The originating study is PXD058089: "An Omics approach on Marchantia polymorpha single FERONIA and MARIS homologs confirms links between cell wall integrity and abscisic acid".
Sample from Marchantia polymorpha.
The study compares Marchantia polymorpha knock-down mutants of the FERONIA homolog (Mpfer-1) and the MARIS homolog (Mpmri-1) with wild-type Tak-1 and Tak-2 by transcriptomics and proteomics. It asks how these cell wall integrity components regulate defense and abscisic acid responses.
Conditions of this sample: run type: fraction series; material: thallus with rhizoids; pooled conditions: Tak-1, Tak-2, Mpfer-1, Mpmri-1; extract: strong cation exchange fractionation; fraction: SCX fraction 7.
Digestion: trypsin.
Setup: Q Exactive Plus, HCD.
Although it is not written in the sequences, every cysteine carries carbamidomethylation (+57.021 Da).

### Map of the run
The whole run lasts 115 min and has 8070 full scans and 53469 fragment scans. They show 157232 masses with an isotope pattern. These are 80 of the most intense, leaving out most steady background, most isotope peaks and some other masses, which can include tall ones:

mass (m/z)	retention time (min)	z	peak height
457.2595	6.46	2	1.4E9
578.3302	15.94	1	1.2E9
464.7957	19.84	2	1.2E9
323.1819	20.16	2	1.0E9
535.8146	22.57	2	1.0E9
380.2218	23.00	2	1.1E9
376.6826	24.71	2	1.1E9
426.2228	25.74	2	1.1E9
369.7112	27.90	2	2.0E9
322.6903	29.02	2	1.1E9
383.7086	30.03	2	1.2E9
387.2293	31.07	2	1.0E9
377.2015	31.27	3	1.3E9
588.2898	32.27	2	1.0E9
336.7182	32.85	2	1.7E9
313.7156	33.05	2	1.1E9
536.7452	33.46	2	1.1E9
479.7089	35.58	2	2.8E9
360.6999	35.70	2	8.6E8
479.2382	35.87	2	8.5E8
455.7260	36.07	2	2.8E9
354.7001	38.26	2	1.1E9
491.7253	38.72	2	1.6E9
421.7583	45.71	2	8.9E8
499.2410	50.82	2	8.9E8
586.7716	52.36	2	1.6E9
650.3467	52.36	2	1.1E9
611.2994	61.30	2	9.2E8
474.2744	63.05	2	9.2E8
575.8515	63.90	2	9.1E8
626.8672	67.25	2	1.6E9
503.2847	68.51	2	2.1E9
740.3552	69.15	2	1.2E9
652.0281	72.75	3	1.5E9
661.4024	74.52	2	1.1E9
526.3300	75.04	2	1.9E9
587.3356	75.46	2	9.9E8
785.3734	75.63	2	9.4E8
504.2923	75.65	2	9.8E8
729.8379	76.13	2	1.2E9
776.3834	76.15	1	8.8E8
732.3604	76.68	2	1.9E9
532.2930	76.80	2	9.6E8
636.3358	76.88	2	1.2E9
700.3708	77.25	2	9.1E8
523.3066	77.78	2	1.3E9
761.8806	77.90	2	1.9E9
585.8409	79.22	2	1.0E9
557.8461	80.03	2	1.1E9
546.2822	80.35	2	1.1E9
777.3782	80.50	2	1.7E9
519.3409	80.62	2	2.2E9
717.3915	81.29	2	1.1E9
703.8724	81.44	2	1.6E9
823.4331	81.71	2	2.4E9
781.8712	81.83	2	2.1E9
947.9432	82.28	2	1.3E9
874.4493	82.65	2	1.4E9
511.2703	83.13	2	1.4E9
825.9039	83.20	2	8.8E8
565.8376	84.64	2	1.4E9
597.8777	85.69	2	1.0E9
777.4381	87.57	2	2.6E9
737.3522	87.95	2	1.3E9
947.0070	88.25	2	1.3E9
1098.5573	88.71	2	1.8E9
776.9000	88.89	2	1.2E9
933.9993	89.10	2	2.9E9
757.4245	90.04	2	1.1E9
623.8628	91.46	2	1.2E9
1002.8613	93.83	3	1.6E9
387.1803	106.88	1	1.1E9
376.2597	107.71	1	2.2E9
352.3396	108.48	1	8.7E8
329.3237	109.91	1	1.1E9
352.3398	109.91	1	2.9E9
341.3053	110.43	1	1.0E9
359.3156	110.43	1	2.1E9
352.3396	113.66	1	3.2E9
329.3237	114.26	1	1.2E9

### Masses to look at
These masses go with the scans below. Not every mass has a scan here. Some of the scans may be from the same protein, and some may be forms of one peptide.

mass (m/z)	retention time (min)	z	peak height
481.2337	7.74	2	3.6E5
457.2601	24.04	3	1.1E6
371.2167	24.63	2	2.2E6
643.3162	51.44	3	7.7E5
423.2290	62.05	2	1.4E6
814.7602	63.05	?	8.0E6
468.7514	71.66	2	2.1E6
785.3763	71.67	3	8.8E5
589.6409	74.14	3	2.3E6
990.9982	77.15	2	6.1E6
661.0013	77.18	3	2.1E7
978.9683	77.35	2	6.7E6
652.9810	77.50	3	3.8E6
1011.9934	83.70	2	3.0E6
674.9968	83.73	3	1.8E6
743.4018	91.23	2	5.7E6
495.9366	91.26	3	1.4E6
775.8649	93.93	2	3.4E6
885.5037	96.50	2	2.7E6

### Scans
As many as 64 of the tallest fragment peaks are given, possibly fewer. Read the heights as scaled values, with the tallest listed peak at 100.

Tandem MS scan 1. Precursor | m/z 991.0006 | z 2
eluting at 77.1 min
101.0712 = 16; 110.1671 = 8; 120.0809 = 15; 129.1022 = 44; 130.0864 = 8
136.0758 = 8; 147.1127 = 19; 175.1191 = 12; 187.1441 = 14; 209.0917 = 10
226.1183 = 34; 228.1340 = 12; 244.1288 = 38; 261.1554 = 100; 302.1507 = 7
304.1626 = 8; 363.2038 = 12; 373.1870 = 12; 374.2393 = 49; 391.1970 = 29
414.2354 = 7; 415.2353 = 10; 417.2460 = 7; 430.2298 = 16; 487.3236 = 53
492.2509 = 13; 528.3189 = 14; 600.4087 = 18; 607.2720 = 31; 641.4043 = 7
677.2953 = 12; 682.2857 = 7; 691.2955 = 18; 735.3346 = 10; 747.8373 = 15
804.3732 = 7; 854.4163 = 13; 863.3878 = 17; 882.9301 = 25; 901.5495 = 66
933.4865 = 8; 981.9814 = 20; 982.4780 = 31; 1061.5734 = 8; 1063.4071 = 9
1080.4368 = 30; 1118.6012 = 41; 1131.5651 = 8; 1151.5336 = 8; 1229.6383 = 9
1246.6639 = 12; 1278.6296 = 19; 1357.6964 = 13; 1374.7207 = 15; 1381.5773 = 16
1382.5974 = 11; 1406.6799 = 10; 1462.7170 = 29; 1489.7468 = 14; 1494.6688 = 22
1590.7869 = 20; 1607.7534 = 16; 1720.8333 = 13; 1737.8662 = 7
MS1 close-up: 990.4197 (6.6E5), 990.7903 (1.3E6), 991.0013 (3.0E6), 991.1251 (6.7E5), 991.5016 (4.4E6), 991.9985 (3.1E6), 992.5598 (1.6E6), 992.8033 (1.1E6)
Candidates: {"DKFTDQQGCPGFILINK": "99%"}
Annotated peaks:
m/z 101.0712: Imm-Q
m/z 120.0809: Imm-F
m/z 129.1022: y1-H2O
m/z 130.0864: y1-NH3
m/z 147.1127: y1
m/z 226.1183: b2-H2O
m/z 228.1340: int. IN
m/z 244.1288: b2
m/z 261.1554: y2
m/z 302.1507: int. PGF
m/z 363.2038: a3
m/z 373.1870: b3-H2O
m/z 374.2393: y3
m/z 391.1970: b3
m/z 415.2353: int. PGFI
m/z 487.3236: y4
m/z 528.3189: int. PGFIL
m/z 600.4087: y5
m/z 607.2720: b5
m/z 641.4043: int. PGFILI
m/z 682.2857: b12-H2O++
m/z 691.2955: b12++
m/z 735.3346: b6
m/z 747.8373: b13++
m/z 804.3732: b14++
m/z 863.3878: b7
m/z 901.5495: y8
m/z 933.4865: y16++
m/z 981.9814: p-H2O++
m/z 982.4780: p-NH3++
m/z 1061.5734: y9
m/z 1063.4071: b9-NH3
m/z 1080.4368: b9
m/z 1118.6012: y10
m/z 1229.6383: y11-NH3
m/z 1246.6639: y11
m/z 1357.6964: y12-NH3
m/z 1374.7207: y12
m/z 1381.5773: b12
m/z 1489.7468: y13
m/z 1494.6688: b13
m/z 1590.7869: y14
m/z 1607.7534: b14
m/z 1720.8333: b15
m/z 1737.8662: y15

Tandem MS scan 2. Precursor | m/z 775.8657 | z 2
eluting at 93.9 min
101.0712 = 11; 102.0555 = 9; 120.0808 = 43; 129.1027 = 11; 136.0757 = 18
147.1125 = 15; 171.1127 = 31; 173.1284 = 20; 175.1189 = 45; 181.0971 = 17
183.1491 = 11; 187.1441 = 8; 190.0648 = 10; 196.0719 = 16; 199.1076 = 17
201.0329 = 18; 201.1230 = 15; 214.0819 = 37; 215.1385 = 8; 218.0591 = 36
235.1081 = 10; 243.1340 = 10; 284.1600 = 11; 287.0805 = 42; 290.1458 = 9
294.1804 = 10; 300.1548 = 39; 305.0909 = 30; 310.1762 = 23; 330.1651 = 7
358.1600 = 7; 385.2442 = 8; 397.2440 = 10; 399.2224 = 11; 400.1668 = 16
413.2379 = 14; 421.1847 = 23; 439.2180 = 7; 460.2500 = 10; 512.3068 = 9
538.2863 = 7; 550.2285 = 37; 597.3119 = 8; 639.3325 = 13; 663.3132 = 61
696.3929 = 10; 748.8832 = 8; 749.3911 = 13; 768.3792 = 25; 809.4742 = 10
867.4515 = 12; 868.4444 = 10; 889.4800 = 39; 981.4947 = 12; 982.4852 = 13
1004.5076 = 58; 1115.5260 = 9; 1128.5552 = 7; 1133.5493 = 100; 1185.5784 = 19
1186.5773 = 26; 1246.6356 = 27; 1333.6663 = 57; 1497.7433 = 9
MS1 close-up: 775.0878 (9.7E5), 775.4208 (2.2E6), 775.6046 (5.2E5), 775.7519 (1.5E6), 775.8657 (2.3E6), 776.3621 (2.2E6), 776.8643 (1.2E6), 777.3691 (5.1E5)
Candidates: {"GCSIEDLLLEMDR": "99%"}
Annotated peaks:
m/z 102.0555: Imm-E
m/z 173.1284: int. SI-CO
m/z 175.1189: y1
m/z 190.0648: a2
m/z 201.1230: int. SI
m/z 215.1385: int. IE-CO
m/z 218.0591: b2
m/z 243.1340: int. IE
m/z 287.0805: b3-H2O
m/z 290.1458: y2
m/z 305.0909: b3
m/z 330.1651: int. SIE
m/z 358.1600: int. IED
m/z 400.1668: b4-H2O
m/z 421.1847: y3
m/z 550.2285: y4
m/z 663.3132: y5
m/z 889.4800: y7
m/z 1004.5076: y8
m/z 1133.5493: y9
m/z 1246.6356: y10
m/z 1333.6663: y11
Further peaks fit a co-eluting peptide: LGEIVTTIPTIGFNVETVEYK (3+, m/z 775.08): y1 147.1125, b2 171.1127, b3 300.1548, y2 310.1762, b4 413.2379, y3 439.2180, b5 512.3068, y4 538.2863, y5 639.3325, y6 768.3792, y8 981.4947, y9 1128.5552, y10 1185.5784

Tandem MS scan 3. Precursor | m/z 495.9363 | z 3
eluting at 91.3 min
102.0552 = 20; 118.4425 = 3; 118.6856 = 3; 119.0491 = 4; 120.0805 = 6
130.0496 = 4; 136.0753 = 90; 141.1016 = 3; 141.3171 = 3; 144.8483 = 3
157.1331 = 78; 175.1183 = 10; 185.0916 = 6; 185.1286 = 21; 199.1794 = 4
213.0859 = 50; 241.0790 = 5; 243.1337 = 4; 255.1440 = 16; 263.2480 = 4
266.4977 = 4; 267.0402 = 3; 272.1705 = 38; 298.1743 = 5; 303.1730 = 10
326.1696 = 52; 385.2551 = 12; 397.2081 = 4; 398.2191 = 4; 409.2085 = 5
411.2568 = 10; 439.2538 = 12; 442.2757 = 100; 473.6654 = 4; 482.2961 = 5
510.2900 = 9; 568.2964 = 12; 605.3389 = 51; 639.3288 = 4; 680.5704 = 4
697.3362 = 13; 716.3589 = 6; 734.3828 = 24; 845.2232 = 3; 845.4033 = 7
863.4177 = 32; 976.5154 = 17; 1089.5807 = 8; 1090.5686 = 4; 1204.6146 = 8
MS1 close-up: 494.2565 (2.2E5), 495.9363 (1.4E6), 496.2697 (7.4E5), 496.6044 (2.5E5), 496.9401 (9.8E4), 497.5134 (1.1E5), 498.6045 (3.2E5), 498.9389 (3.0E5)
Candidates: {"ALPDLLEEYGLPR": "99%"}
Annotated peaks:
m/z 102.0552: Imm-E
m/z 136.0753: Imm-Y
m/z 157.1331: a2
m/z 175.1183: y1
m/z 185.0916: int. PD-CO
m/z 185.1286: b2
m/z 213.0859: int. PD
m/z 243.1337: int. LE
m/z 255.1440: y2-NH3
m/z 272.1705: y2
m/z 303.1730: y5++
m/z 326.1696: int. LPD
m/z 385.2551: y3
m/z 397.2081: b4
m/z 439.2538: int. LPDL
m/z 442.2757: y4
m/z 482.2961: a5
m/z 510.2900: b5
m/z 568.2964: int. PDLLE
m/z 605.3389: y5
m/z 697.3362: int. PDLLEE
m/z 734.3828: y6
m/z 845.4033: y7-H2O
m/z 863.4177: y7
m/z 976.5154: y8
m/z 1089.5807: y9
m/z 1204.6146: y10

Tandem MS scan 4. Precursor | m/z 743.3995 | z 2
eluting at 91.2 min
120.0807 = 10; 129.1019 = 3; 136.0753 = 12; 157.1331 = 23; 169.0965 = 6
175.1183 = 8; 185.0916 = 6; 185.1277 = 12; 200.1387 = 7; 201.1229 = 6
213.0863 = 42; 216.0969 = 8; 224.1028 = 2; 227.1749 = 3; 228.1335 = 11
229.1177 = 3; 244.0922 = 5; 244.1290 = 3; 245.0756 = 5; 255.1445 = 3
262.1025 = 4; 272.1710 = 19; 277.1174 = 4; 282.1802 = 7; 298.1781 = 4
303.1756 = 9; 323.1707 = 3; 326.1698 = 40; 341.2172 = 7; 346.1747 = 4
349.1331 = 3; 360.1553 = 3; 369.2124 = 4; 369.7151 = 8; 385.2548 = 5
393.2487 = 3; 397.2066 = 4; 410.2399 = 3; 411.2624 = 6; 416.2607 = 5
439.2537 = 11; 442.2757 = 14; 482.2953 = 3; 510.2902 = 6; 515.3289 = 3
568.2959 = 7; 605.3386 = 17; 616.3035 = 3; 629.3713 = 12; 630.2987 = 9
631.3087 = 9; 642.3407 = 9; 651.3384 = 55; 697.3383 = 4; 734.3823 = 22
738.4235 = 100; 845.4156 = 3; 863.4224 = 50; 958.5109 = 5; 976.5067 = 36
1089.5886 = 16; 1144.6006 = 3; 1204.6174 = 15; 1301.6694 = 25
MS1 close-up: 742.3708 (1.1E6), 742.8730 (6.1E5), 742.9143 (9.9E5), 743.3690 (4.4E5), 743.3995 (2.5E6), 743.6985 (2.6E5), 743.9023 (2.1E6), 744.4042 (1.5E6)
Same neutral mass as scan 3, at another charge and at about the same time. Shared peaks include scan 3's y3, y4, y5, y6, y7, y8, y9 and y10.
Candidates: {"ALPDLLEEYGLPR": "99%"}
Annotated peaks:
m/z 136.0753: Imm-Y
m/z 157.1331: a2
m/z 175.1183: y1
m/z 185.0916: int. PD-CO
m/z 185.1277: b2
m/z 201.1229: int. DL-CO
m/z 213.0863: int. PD
m/z 227.1749: int. LL
m/z 229.1177: int. DL
m/z 255.1445: y2-NH3
m/z 272.1710: y2
m/z 282.1802: b3
m/z 326.1698: int. LPD
m/z 369.2124: a4
m/z 385.2548: y3
m/z 397.2066: b4
m/z 439.2537: int. LPDL
m/z 442.2757: y4
m/z 482.2953: a5
m/z 510.2902: b5
m/z 568.2959: int. PDLLE
m/z 605.3386: y5
m/z 651.3384: y11++
m/z 697.3383: int. PDLLEE
m/z 734.3823: y6
m/z 845.4156: y7-H2O
m/z 863.4224: y7
m/z 976.5067: y8
m/z 1089.5886: y9
m/z 1204.6174: y10
m/z 1301.6694: y11

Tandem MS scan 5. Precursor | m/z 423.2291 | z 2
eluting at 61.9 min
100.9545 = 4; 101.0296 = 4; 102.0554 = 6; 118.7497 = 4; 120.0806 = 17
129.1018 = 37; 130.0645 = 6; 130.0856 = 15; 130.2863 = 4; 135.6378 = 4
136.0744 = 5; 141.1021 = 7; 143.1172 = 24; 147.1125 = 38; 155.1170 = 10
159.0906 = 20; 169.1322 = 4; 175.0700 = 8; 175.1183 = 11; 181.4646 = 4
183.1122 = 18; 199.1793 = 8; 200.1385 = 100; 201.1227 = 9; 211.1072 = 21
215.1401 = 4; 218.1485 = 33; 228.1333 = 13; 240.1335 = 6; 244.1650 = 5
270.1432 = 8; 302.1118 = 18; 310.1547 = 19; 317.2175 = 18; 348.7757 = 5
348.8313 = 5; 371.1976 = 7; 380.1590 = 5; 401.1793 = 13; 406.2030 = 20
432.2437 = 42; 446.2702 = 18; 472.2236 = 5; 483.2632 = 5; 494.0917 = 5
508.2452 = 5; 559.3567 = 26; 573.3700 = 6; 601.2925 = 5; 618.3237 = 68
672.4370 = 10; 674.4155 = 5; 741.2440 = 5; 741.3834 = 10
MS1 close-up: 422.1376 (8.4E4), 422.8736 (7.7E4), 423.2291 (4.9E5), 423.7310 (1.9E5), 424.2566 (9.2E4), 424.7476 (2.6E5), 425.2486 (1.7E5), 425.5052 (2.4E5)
Candidates: {"NLWDVAK": "99%"}
Annotated peaks:
m/z 129.1018: y1-H2O
m/z 130.0856: y1-NH3
m/z 147.1125: y1
m/z 159.0906: Imm-W
m/z 200.1385: a2
m/z 201.1227: y2-NH3
m/z 211.1072: b2-NH3
m/z 218.1485: y2
m/z 228.1333: b2
m/z 302.1118: int. WD
m/z 317.2175: y3
m/z 401.1793: int. WDV
m/z 432.2437: y4
m/z 601.2925: y5-NH3
m/z 618.3237: y5

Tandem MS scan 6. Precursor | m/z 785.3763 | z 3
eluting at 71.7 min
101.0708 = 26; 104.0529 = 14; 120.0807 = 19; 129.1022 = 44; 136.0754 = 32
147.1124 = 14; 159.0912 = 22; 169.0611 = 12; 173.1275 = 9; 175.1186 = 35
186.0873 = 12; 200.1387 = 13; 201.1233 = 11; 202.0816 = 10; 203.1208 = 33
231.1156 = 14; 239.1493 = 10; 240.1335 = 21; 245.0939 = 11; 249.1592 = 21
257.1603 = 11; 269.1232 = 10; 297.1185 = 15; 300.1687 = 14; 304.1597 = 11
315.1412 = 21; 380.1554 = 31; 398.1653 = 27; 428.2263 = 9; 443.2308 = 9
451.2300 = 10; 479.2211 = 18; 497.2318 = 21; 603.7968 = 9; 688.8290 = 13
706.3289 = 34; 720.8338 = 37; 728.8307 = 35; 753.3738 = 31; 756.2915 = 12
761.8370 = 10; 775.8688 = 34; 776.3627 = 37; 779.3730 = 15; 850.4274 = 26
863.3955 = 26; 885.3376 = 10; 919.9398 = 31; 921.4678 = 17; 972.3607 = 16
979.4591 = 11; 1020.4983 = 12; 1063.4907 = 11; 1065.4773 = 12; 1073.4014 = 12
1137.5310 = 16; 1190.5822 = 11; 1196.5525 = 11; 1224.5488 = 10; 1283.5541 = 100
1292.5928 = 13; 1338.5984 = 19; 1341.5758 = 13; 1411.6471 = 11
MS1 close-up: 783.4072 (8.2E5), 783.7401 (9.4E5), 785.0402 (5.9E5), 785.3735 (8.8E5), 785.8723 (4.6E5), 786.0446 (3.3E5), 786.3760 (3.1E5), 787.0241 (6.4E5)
Candidates: {"EGQTVIWQKPLTSECYEER with an M+1 precursor": "99%"}
Annotated peaks:
m/z 101.0708: Imm-Q
m/z 136.0754: Imm-Y
m/z 159.0912: Imm-W
m/z 169.0611: b2-H2O
m/z 175.1186: y1
m/z 297.1185: b3-H2O
m/z 304.1597: y2
m/z 398.1653: b4-H2O
m/z 428.2263: int. IWQ
m/z 497.2318: b5-H2O
m/z 706.3289: y11++
m/z 756.2915: y5
m/z 761.8370: y12-NH3++
m/z 779.3730: p-NH3+++
m/z 863.3955: y13++
m/z 885.3376: y6
m/z 919.9398: y14++
m/z 972.3607: y7
m/z 1073.4014: y8
m/z 1283.5541: y10
m/z 1411.6471: y11

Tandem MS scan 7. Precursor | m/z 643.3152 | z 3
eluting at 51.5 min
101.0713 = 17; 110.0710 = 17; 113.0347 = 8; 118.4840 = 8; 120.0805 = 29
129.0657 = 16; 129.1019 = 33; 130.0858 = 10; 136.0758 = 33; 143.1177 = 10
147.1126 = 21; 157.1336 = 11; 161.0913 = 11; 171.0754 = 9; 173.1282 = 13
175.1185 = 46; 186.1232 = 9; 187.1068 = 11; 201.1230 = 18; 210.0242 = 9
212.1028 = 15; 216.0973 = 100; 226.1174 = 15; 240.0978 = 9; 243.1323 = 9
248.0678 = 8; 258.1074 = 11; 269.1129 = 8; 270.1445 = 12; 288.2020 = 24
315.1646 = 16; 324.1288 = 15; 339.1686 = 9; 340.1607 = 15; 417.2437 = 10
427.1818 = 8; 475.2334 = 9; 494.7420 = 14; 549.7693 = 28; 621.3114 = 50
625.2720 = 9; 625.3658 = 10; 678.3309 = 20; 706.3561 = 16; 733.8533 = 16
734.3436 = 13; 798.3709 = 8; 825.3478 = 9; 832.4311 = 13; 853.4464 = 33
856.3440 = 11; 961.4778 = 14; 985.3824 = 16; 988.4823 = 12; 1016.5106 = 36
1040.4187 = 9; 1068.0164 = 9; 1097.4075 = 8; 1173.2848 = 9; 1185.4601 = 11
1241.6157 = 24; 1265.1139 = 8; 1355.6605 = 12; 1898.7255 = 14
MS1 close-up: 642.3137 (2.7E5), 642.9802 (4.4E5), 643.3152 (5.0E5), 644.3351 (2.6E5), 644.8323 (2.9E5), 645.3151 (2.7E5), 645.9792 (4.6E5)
Candidates: {"TNVEQNPQYGEHIEIR with an M+1 precursor": "99%"}
Annotated peaks:
m/z 101.0713: Imm-Q
m/z 110.0710: Imm-H
m/z 136.0758: Imm-Y
m/z 175.1185: y1
m/z 212.1028: int. NP
m/z 216.0973: b2
m/z 226.1174: int. PQ
m/z 240.0978: int. EQ-H2O
m/z 243.1323: int. IE
m/z 258.1074: int. EQ
m/z 288.2020: y2
m/z 315.1646: b3
m/z 324.1288: int. GEH
m/z 340.1607: int. QNP
m/z 417.2437: y3
m/z 427.1818: b4-NH3
m/z 621.3114: y10++
m/z 678.3309: y11++
m/z 733.8533: y12-NH3++
m/z 798.3709: y13-NH3++
m/z 853.4464: y7
m/z 1016.5106: y8
m/z 1241.6157: y10
m/z 1355.6605: y11

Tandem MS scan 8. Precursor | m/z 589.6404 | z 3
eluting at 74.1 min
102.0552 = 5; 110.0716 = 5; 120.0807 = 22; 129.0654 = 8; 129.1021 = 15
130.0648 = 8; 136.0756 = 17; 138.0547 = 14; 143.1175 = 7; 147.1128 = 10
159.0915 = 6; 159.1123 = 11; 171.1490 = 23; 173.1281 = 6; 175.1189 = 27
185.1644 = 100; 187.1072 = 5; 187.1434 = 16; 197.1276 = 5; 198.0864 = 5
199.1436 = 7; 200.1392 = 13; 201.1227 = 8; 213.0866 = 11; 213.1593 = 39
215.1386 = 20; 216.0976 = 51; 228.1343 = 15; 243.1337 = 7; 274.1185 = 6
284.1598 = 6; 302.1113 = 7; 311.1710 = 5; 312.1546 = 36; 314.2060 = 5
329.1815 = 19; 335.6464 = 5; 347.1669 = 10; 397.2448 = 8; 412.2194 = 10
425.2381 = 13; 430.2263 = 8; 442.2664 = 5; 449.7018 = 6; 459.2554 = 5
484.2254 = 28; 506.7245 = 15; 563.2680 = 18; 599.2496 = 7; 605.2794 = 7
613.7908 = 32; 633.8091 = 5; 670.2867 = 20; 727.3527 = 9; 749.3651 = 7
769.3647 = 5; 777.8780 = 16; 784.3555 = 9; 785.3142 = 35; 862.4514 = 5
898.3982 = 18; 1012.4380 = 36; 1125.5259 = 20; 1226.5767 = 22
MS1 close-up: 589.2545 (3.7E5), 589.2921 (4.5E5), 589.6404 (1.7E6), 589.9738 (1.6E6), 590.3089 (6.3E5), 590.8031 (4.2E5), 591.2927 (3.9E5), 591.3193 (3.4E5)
Candidates: {"LVTNITLNLDADHGDR": "99%"}
Annotated peaks:
m/z 110.0716: Imm-H
m/z 173.1281: int. VT-CO
m/z 175.1189: y1
m/z 185.1644: a2
m/z 187.1434: int. IT-CO
m/z 197.1276: int. IT-H2O
m/z 198.0864: int. TN-H2O
m/z 200.1392: int. NI-CO
m/z 201.1227: int. VT
m/z 213.1593: b2
m/z 215.1386: int. IT
m/z 216.0976: int. TN
m/z 228.1343: int. NI
m/z 311.1710: int. TNI-H2O
m/z 314.2060: b3
m/z 329.1815: int. TNI
m/z 335.6464: y6++
m/z 347.1669: y3
m/z 430.2263: int. TNIT
m/z 442.2664: int. NITL
m/z 449.7018: y8++
m/z 484.2254: y4
m/z 506.7245: y9++
m/z 563.2680: y10++
m/z 599.2496: y5
m/z 605.2794: y11-NH3++
m/z 613.7908: y11++
m/z 670.2867: y6
m/z 727.3527: y13++
m/z 769.3647: y14-NH3++
m/z 777.8780: y14++
m/z 785.3142: y7
m/z 898.3982: y8
m/z 1012.4380: y9
m/z 1125.5259: y10
m/z 1226.5767: y11

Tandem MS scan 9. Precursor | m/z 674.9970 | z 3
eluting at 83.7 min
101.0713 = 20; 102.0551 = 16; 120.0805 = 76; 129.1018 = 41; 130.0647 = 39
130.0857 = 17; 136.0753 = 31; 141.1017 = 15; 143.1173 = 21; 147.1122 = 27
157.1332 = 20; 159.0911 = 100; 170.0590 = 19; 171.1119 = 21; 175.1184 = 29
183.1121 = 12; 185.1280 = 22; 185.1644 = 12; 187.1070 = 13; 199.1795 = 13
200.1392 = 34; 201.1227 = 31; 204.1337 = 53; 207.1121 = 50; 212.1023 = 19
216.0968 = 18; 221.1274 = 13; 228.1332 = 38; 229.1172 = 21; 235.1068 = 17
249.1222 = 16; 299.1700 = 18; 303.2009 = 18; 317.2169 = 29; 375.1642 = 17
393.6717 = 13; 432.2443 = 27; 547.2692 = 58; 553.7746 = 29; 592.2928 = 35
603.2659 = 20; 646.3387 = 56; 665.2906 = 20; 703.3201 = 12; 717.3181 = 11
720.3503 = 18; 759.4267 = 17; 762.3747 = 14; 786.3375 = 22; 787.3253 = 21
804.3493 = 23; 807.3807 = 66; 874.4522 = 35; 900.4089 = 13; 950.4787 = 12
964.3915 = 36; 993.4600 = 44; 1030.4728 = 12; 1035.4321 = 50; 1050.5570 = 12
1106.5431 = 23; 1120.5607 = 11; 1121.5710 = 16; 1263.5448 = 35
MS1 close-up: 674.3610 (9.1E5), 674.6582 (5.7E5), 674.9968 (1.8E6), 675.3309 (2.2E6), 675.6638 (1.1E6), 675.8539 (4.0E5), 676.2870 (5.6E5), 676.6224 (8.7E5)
Candidates: {"PNYLDNSILWSQSSDVGK": "99%"}
Annotated peaks:
m/z 101.0713: Imm-Q
m/z 129.1018: y1-H2O
m/z 130.0857: y1-NH3
m/z 136.0753: Imm-Y
m/z 147.1122: y1
m/z 159.0911: Imm-W
m/z 187.1070: y2-NH3
m/z 204.1337: y2
m/z 212.1023: b2
m/z 303.2009: y3
m/z 375.1642: b3
m/z 553.7746: y10++
m/z 592.2928: y6
m/z 703.3201: y7-NH3
m/z 717.3181: b6
m/z 720.3503: y7
m/z 786.3375: b7-H2O
m/z 787.3253: b7-NH3
m/z 804.3493: b7
m/z 807.3807: y8
m/z 900.4089: b8-NH3
m/z 993.4600: y9
m/z 1106.5431: y10

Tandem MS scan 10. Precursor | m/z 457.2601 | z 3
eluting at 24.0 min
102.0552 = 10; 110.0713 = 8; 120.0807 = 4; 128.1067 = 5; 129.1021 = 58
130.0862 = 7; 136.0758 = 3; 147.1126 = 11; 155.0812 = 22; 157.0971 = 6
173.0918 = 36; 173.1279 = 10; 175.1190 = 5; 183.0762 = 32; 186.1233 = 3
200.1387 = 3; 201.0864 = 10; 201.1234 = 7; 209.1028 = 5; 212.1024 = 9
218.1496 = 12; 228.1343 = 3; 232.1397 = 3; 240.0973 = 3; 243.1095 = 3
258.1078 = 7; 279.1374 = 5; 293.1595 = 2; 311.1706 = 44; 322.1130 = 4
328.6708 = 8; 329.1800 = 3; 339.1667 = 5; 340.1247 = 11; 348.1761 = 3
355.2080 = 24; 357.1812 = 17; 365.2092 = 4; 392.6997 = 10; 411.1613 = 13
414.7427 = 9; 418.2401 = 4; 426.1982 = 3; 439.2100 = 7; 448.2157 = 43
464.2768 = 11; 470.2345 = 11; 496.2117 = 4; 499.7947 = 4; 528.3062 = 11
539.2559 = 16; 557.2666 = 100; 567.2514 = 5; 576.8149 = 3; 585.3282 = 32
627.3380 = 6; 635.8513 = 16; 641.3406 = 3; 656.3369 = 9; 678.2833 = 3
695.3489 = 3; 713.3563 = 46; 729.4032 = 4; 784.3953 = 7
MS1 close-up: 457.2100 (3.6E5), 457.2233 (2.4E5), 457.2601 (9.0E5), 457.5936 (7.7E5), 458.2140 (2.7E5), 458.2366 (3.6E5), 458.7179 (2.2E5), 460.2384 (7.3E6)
Candidates: unknown

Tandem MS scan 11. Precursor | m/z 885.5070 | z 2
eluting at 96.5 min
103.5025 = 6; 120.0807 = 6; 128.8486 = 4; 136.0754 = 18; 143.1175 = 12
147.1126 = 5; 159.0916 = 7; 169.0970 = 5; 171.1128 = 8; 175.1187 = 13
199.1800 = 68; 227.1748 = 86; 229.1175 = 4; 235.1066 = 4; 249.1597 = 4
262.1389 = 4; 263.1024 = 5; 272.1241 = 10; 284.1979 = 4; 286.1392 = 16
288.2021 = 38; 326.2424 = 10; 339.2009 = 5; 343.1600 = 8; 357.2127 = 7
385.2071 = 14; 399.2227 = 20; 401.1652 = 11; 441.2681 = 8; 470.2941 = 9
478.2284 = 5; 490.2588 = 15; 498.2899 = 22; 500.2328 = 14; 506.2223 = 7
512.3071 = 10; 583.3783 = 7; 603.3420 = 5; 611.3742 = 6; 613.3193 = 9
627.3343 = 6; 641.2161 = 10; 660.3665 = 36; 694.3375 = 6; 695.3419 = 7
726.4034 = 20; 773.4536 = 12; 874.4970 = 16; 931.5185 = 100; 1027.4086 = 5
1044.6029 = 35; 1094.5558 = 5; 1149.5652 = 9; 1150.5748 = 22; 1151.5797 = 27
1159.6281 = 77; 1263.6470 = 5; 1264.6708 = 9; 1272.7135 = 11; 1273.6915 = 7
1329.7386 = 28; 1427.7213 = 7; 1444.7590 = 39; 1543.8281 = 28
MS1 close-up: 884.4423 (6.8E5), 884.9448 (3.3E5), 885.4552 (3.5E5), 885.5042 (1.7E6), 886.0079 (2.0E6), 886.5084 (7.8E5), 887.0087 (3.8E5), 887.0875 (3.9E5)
Candidates: {"IIVDGIDIGTLGLSDLR": "99%"}
Annotated peaks:
m/z 143.1175: int. GI-CO
m/z 171.1128: int. GI
m/z 175.1187: y1
m/z 199.1800: a2
m/z 227.1748: b2
m/z 229.1175: int. ID
m/z 272.1241: int. VDG
m/z 284.1979: int. LGL
m/z 286.1392: int. DGI
m/z 288.2021: y2
m/z 326.2424: b3
m/z 385.2071: int. IVDG
m/z 399.2227: int. GIDI
m/z 401.1652: int. DGID
m/z 441.2681: b4
m/z 470.2941: a5
m/z 490.2588: y4
m/z 498.2899: b5
m/z 583.3783: a6
m/z 603.3420: y5
m/z 611.3742: b6
m/z 660.3665: y6
m/z 726.4034: b7
m/z 773.4536: y7
m/z 874.4970: y8
m/z 931.5185: y9
m/z 1044.6029: y10
m/z 1159.6281: y11
m/z 1272.7135: y12
m/z 1329.7386: y13
m/z 1427.7213: y14-NH3
m/z 1444.7590: y14
m/z 1543.8281: y15

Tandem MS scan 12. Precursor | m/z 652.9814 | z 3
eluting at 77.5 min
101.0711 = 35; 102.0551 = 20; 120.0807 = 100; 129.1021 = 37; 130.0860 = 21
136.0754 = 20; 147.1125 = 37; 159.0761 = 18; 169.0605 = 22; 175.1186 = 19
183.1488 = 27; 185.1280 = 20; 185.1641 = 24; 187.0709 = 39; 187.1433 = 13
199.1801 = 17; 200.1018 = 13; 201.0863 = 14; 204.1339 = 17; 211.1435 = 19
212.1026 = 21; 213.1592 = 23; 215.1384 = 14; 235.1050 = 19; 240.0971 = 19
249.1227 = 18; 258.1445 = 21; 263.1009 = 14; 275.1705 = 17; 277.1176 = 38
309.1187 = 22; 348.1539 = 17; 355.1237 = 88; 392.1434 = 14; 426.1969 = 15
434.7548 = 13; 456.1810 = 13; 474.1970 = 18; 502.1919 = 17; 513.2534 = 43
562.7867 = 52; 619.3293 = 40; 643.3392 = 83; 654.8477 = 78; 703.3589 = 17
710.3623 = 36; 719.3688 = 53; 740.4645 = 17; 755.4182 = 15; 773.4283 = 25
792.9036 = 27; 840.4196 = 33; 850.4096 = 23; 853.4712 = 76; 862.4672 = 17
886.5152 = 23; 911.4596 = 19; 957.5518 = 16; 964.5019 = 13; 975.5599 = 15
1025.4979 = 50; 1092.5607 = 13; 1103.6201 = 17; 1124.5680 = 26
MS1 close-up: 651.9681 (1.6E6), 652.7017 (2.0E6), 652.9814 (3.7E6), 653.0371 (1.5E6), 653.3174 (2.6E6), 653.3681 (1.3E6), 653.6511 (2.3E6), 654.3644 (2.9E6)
Candidates: {"EGADFEALVNAHDEALQK": "99%"}
Annotated peaks:
m/z 101.0711: Imm-Q
m/z 102.0551: a1
m/z 120.0807: Imm-F
m/z 129.1021: y1-H2O
m/z 130.0860: y1-NH3
m/z 147.1125: y1
m/z 159.0761: a2
m/z 169.0605: b2-H2O
m/z 185.1280: int. AL
m/z 185.1641: int. LV-CO
m/z 187.0709: b2
m/z 201.0863: int. EA
m/z 213.1592: int. LV
m/z 235.1050: int. DF-CO
m/z 240.0971: b3-H2O
m/z 249.1227: int. FE-CO
m/z 258.1445: y2-NH3
m/z 263.1009: int. DF
m/z 275.1705: y2
m/z 277.1176: int. FE
m/z 348.1539: int. FEA
m/z 355.1237: b4-H2O
m/z 392.1434: int. DFE
m/z 502.1919: b5-H2O
m/z 513.2534: y9++
m/z 562.7867: y10++
m/z 619.3293: y11++
m/z 654.8477: y12++
m/z 703.3589: y6
m/z 710.3623: y13-H2O++
m/z 719.3688: y13++
m/z 792.9036: y14++
m/z 840.4196: y7
m/z 850.4096: y15++
m/z 911.4596: y8
m/z 1025.4979: y9
m/z 1124.5680: y10

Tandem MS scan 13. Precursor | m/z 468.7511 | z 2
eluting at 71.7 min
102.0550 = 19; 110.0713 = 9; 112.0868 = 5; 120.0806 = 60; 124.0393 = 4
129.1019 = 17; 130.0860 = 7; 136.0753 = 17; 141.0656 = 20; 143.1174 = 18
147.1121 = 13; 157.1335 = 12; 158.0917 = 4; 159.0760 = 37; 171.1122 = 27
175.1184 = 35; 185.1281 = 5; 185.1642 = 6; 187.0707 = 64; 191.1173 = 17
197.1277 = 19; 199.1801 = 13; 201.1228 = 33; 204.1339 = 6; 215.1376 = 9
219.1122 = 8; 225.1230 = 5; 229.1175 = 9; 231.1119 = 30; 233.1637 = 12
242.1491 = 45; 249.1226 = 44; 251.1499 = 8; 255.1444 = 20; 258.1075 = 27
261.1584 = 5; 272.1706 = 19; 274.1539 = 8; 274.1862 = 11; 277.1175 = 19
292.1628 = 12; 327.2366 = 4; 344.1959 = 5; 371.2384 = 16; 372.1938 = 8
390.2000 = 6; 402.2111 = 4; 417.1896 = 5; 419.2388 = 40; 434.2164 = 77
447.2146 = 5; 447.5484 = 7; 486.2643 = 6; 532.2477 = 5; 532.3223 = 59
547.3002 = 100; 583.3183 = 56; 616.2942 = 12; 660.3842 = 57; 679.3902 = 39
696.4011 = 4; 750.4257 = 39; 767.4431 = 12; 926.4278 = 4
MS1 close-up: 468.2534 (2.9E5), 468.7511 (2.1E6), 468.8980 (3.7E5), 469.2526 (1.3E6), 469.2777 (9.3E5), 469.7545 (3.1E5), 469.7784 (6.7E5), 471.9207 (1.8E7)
Candidates: {"GEAFIFPR": "99%"}
Annotated peaks:
m/z 102.0550: Imm-E
m/z 112.0868: Imm-R-NH3
m/z 120.0806: Imm-F
m/z 158.0917: y1-NH3
m/z 159.0760: a2
m/z 175.1184: y1
m/z 187.0707: b2
m/z 255.1444: y2-NH3
m/z 258.1075: b3
m/z 272.1706: y2
m/z 402.2111: y3-NH3
m/z 419.2388: y3
m/z 532.3223: y4
m/z 679.3902: y5
m/z 750.4257: y6
Further peaks fit a co-eluting peptide: GLALPDVPR (2+, m/z 469.28): b2 171.1122, b3 242.1491, y3 371.2384, y4 486.2643, y5 583.3183, y6 696.4011, y7 767.4431

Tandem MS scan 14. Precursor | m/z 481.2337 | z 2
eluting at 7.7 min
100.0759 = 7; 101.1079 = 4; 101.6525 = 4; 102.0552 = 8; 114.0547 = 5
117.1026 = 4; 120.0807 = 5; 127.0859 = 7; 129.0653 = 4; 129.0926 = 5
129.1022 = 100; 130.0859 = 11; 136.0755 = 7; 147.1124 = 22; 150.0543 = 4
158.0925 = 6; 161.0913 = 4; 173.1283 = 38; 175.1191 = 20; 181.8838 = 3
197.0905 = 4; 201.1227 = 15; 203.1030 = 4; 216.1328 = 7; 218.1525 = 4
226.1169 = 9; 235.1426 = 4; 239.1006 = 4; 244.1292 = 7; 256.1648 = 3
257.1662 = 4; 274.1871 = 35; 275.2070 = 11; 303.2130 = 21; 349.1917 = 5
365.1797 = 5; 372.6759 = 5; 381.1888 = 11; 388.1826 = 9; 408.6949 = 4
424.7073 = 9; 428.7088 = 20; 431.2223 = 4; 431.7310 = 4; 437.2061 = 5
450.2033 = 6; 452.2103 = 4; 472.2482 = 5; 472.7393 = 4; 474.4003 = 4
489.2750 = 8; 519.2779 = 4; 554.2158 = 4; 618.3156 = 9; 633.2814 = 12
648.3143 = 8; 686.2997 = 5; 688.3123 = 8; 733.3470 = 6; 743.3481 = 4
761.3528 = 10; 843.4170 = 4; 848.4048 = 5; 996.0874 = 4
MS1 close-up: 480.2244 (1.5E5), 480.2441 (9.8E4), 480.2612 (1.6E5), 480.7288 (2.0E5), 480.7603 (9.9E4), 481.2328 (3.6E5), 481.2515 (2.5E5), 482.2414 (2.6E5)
Candidates: unknown

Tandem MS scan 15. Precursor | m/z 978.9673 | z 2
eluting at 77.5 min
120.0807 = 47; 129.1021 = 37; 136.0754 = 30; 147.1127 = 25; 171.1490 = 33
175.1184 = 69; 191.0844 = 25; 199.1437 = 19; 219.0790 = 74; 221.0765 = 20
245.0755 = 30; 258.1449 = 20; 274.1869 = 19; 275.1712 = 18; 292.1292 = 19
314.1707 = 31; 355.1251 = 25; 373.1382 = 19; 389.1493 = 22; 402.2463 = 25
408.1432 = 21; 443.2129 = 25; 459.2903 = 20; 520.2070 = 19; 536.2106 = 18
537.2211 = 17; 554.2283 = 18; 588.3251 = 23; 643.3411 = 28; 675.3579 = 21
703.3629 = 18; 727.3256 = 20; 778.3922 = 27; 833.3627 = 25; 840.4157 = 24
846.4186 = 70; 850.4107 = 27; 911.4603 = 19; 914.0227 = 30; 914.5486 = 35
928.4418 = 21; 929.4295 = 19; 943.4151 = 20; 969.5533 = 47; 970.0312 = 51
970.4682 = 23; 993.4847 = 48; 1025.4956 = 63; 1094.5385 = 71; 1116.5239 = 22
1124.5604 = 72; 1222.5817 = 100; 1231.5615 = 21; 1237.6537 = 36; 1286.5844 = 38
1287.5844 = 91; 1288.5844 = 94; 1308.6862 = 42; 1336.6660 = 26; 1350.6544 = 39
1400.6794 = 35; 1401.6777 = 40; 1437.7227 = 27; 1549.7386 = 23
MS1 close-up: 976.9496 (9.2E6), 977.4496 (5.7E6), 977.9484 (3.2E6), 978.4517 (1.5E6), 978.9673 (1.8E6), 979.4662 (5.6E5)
Same neutral mass as scan 12, in a different charge state and at about the same time. Shared peaks include that scan's y1, y2, y6, y7, y8, y9, y10 and y15++.
Candidates: {"EGADFEALVNAHDEALQK": "99%"}
Annotated peaks:
m/z 120.0807: Imm-F
m/z 129.1021: y1-H2O
m/z 147.1127: y1
m/z 258.1449: y2-NH3
m/z 275.1712: y2
m/z 314.1707: int. EAL
m/z 355.1251: b4-H2O
m/z 373.1382: b4
m/z 459.2903: y4
m/z 520.2070: b5
m/z 588.3251: y5
m/z 703.3629: y6
m/z 833.3627: b8
m/z 840.4157: y7
m/z 850.4107: y15++
m/z 911.4603: y8
m/z 970.4682: p-NH3++
m/z 1025.4956: y9
m/z 1124.5604: y10
m/z 1237.6537: y11
m/z 1308.6862: y12
m/z 1437.7227: y13

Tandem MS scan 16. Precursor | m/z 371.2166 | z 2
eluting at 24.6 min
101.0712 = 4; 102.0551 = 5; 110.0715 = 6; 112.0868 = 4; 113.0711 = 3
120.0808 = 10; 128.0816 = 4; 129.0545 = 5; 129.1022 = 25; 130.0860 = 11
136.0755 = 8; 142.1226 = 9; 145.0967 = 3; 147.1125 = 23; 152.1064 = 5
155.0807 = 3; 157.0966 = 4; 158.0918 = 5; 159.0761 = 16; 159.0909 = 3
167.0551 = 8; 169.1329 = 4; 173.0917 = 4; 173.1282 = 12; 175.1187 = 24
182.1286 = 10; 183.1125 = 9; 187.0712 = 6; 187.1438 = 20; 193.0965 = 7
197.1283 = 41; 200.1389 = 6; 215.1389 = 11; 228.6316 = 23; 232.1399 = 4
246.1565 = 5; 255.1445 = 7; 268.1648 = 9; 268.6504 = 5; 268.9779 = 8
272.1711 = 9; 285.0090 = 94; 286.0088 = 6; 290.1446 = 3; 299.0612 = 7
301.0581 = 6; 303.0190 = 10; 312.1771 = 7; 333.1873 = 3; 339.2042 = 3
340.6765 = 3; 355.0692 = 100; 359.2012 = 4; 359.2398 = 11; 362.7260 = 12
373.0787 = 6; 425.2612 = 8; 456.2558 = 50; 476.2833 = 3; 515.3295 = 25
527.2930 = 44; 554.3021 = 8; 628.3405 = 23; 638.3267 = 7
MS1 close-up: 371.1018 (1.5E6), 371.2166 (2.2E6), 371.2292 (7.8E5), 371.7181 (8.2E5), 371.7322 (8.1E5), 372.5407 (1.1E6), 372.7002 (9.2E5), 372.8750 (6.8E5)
Candidates: {"LTAPSPR": "99%"}
Annotated peaks:
m/z 112.0868: Imm-R-NH3
m/z 158.0918: y1-NH3
m/z 175.1187: y1
m/z 187.1438: a2
m/z 197.1283: b2-H2O
m/z 215.1389: b2
m/z 228.6316: y4++
m/z 255.1445: y2-NH3
m/z 268.1648: b3-H2O
m/z 272.1711: y2
m/z 359.2012: y3
m/z 456.2558: y4
m/z 527.2930: y5
m/z 628.3405: y6

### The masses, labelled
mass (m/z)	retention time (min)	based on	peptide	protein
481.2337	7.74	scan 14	unknown	-
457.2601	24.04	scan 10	unknown	-
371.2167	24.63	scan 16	LTAPSPR	Methyltransferase (A0AAF6BMI8)
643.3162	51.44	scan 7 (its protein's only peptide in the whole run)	TNVEQNPQYGEHIEIR with an M+1 precursor	U6 small nuclear RNA (adenine-(43)-N(6))-methyltransferase (A0AAF6AZ77) (rests on one peptide)
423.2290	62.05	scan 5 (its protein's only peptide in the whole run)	NLWDVAK	Uncharacterized protein (A0A176WCE6) (rests on one peptide)
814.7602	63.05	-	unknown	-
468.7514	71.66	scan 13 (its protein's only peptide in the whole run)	GEAFIFPR	Cupin type-1 domain-containing protein (A0AAF6BUZ1) (rests on one peptide)
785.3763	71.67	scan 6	EGQTVIWQKPLTSECYEER with an M+1 precursor	Methyltransferase (A0AAF6BMI8)
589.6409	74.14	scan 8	LVTNITLNLDADHGDR	Ricin B lectin domain-containing protein (A0A176VHH5)
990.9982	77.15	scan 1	DKFTDQQGCPGFILINK	Ricin B lectin domain-containing protein (A0A176VHH5)
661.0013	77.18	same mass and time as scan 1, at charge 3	DKFTDQQGCPGFILINK	Ricin B lectin domain-containing protein (A0A176VHH5)
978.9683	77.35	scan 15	EGADFEALVNAHDEALQK	Uncharacterized protein (A0A176VRU1)
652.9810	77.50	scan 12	EGADFEALVNAHDEALQK	Uncharacterized protein (A0A176VRU1)
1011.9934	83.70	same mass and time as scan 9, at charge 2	PNYLDNSILWSQSSDVGK	Ricin B lectin domain-containing protein (A0A176VHH5)
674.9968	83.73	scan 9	PNYLDNSILWSQSSDVGK	Ricin B lectin domain-containing protein (A0A176VHH5)
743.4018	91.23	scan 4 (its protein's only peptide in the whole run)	ALPDLLEEYGLPR	DUF538 family protein (A0A176VI96) (rests on one peptide)
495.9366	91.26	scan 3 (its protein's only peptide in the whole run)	ALPDLLEEYGLPR	DUF538 family protein (A0A176VI96) (rests on one peptide)
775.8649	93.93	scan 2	GCSIEDLLLEMDR	Methyltransferase (A0AAF6BMI8)
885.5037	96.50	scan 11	IIVDGIDIGTLGLSDLR	Uncharacterized protein (A0A176VRU1)

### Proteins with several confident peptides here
- Scans 1, 8 and 9: 3 peptides of Ricin B lectin domain-containing protein (AXG93_209s1330, A0A176VHH5). These scans cover residues 81-97, 120-137 and 144-159 of its 199 residues.
- Scans 2, 6 and 16: 3 peptides of Methyltransferase (Mp_6g01780, A0AAF6BMI8). These scans cover residues 422-440, 485-491 and 609-621 of its 686 residues.
- Scans 11, 12 and 15: 2 peptides of Uncharacterized protein (AXG93_961s1000, A0A176VRU1). These scans cover residues 850-867 and 1324-1340 of its 1510 residues.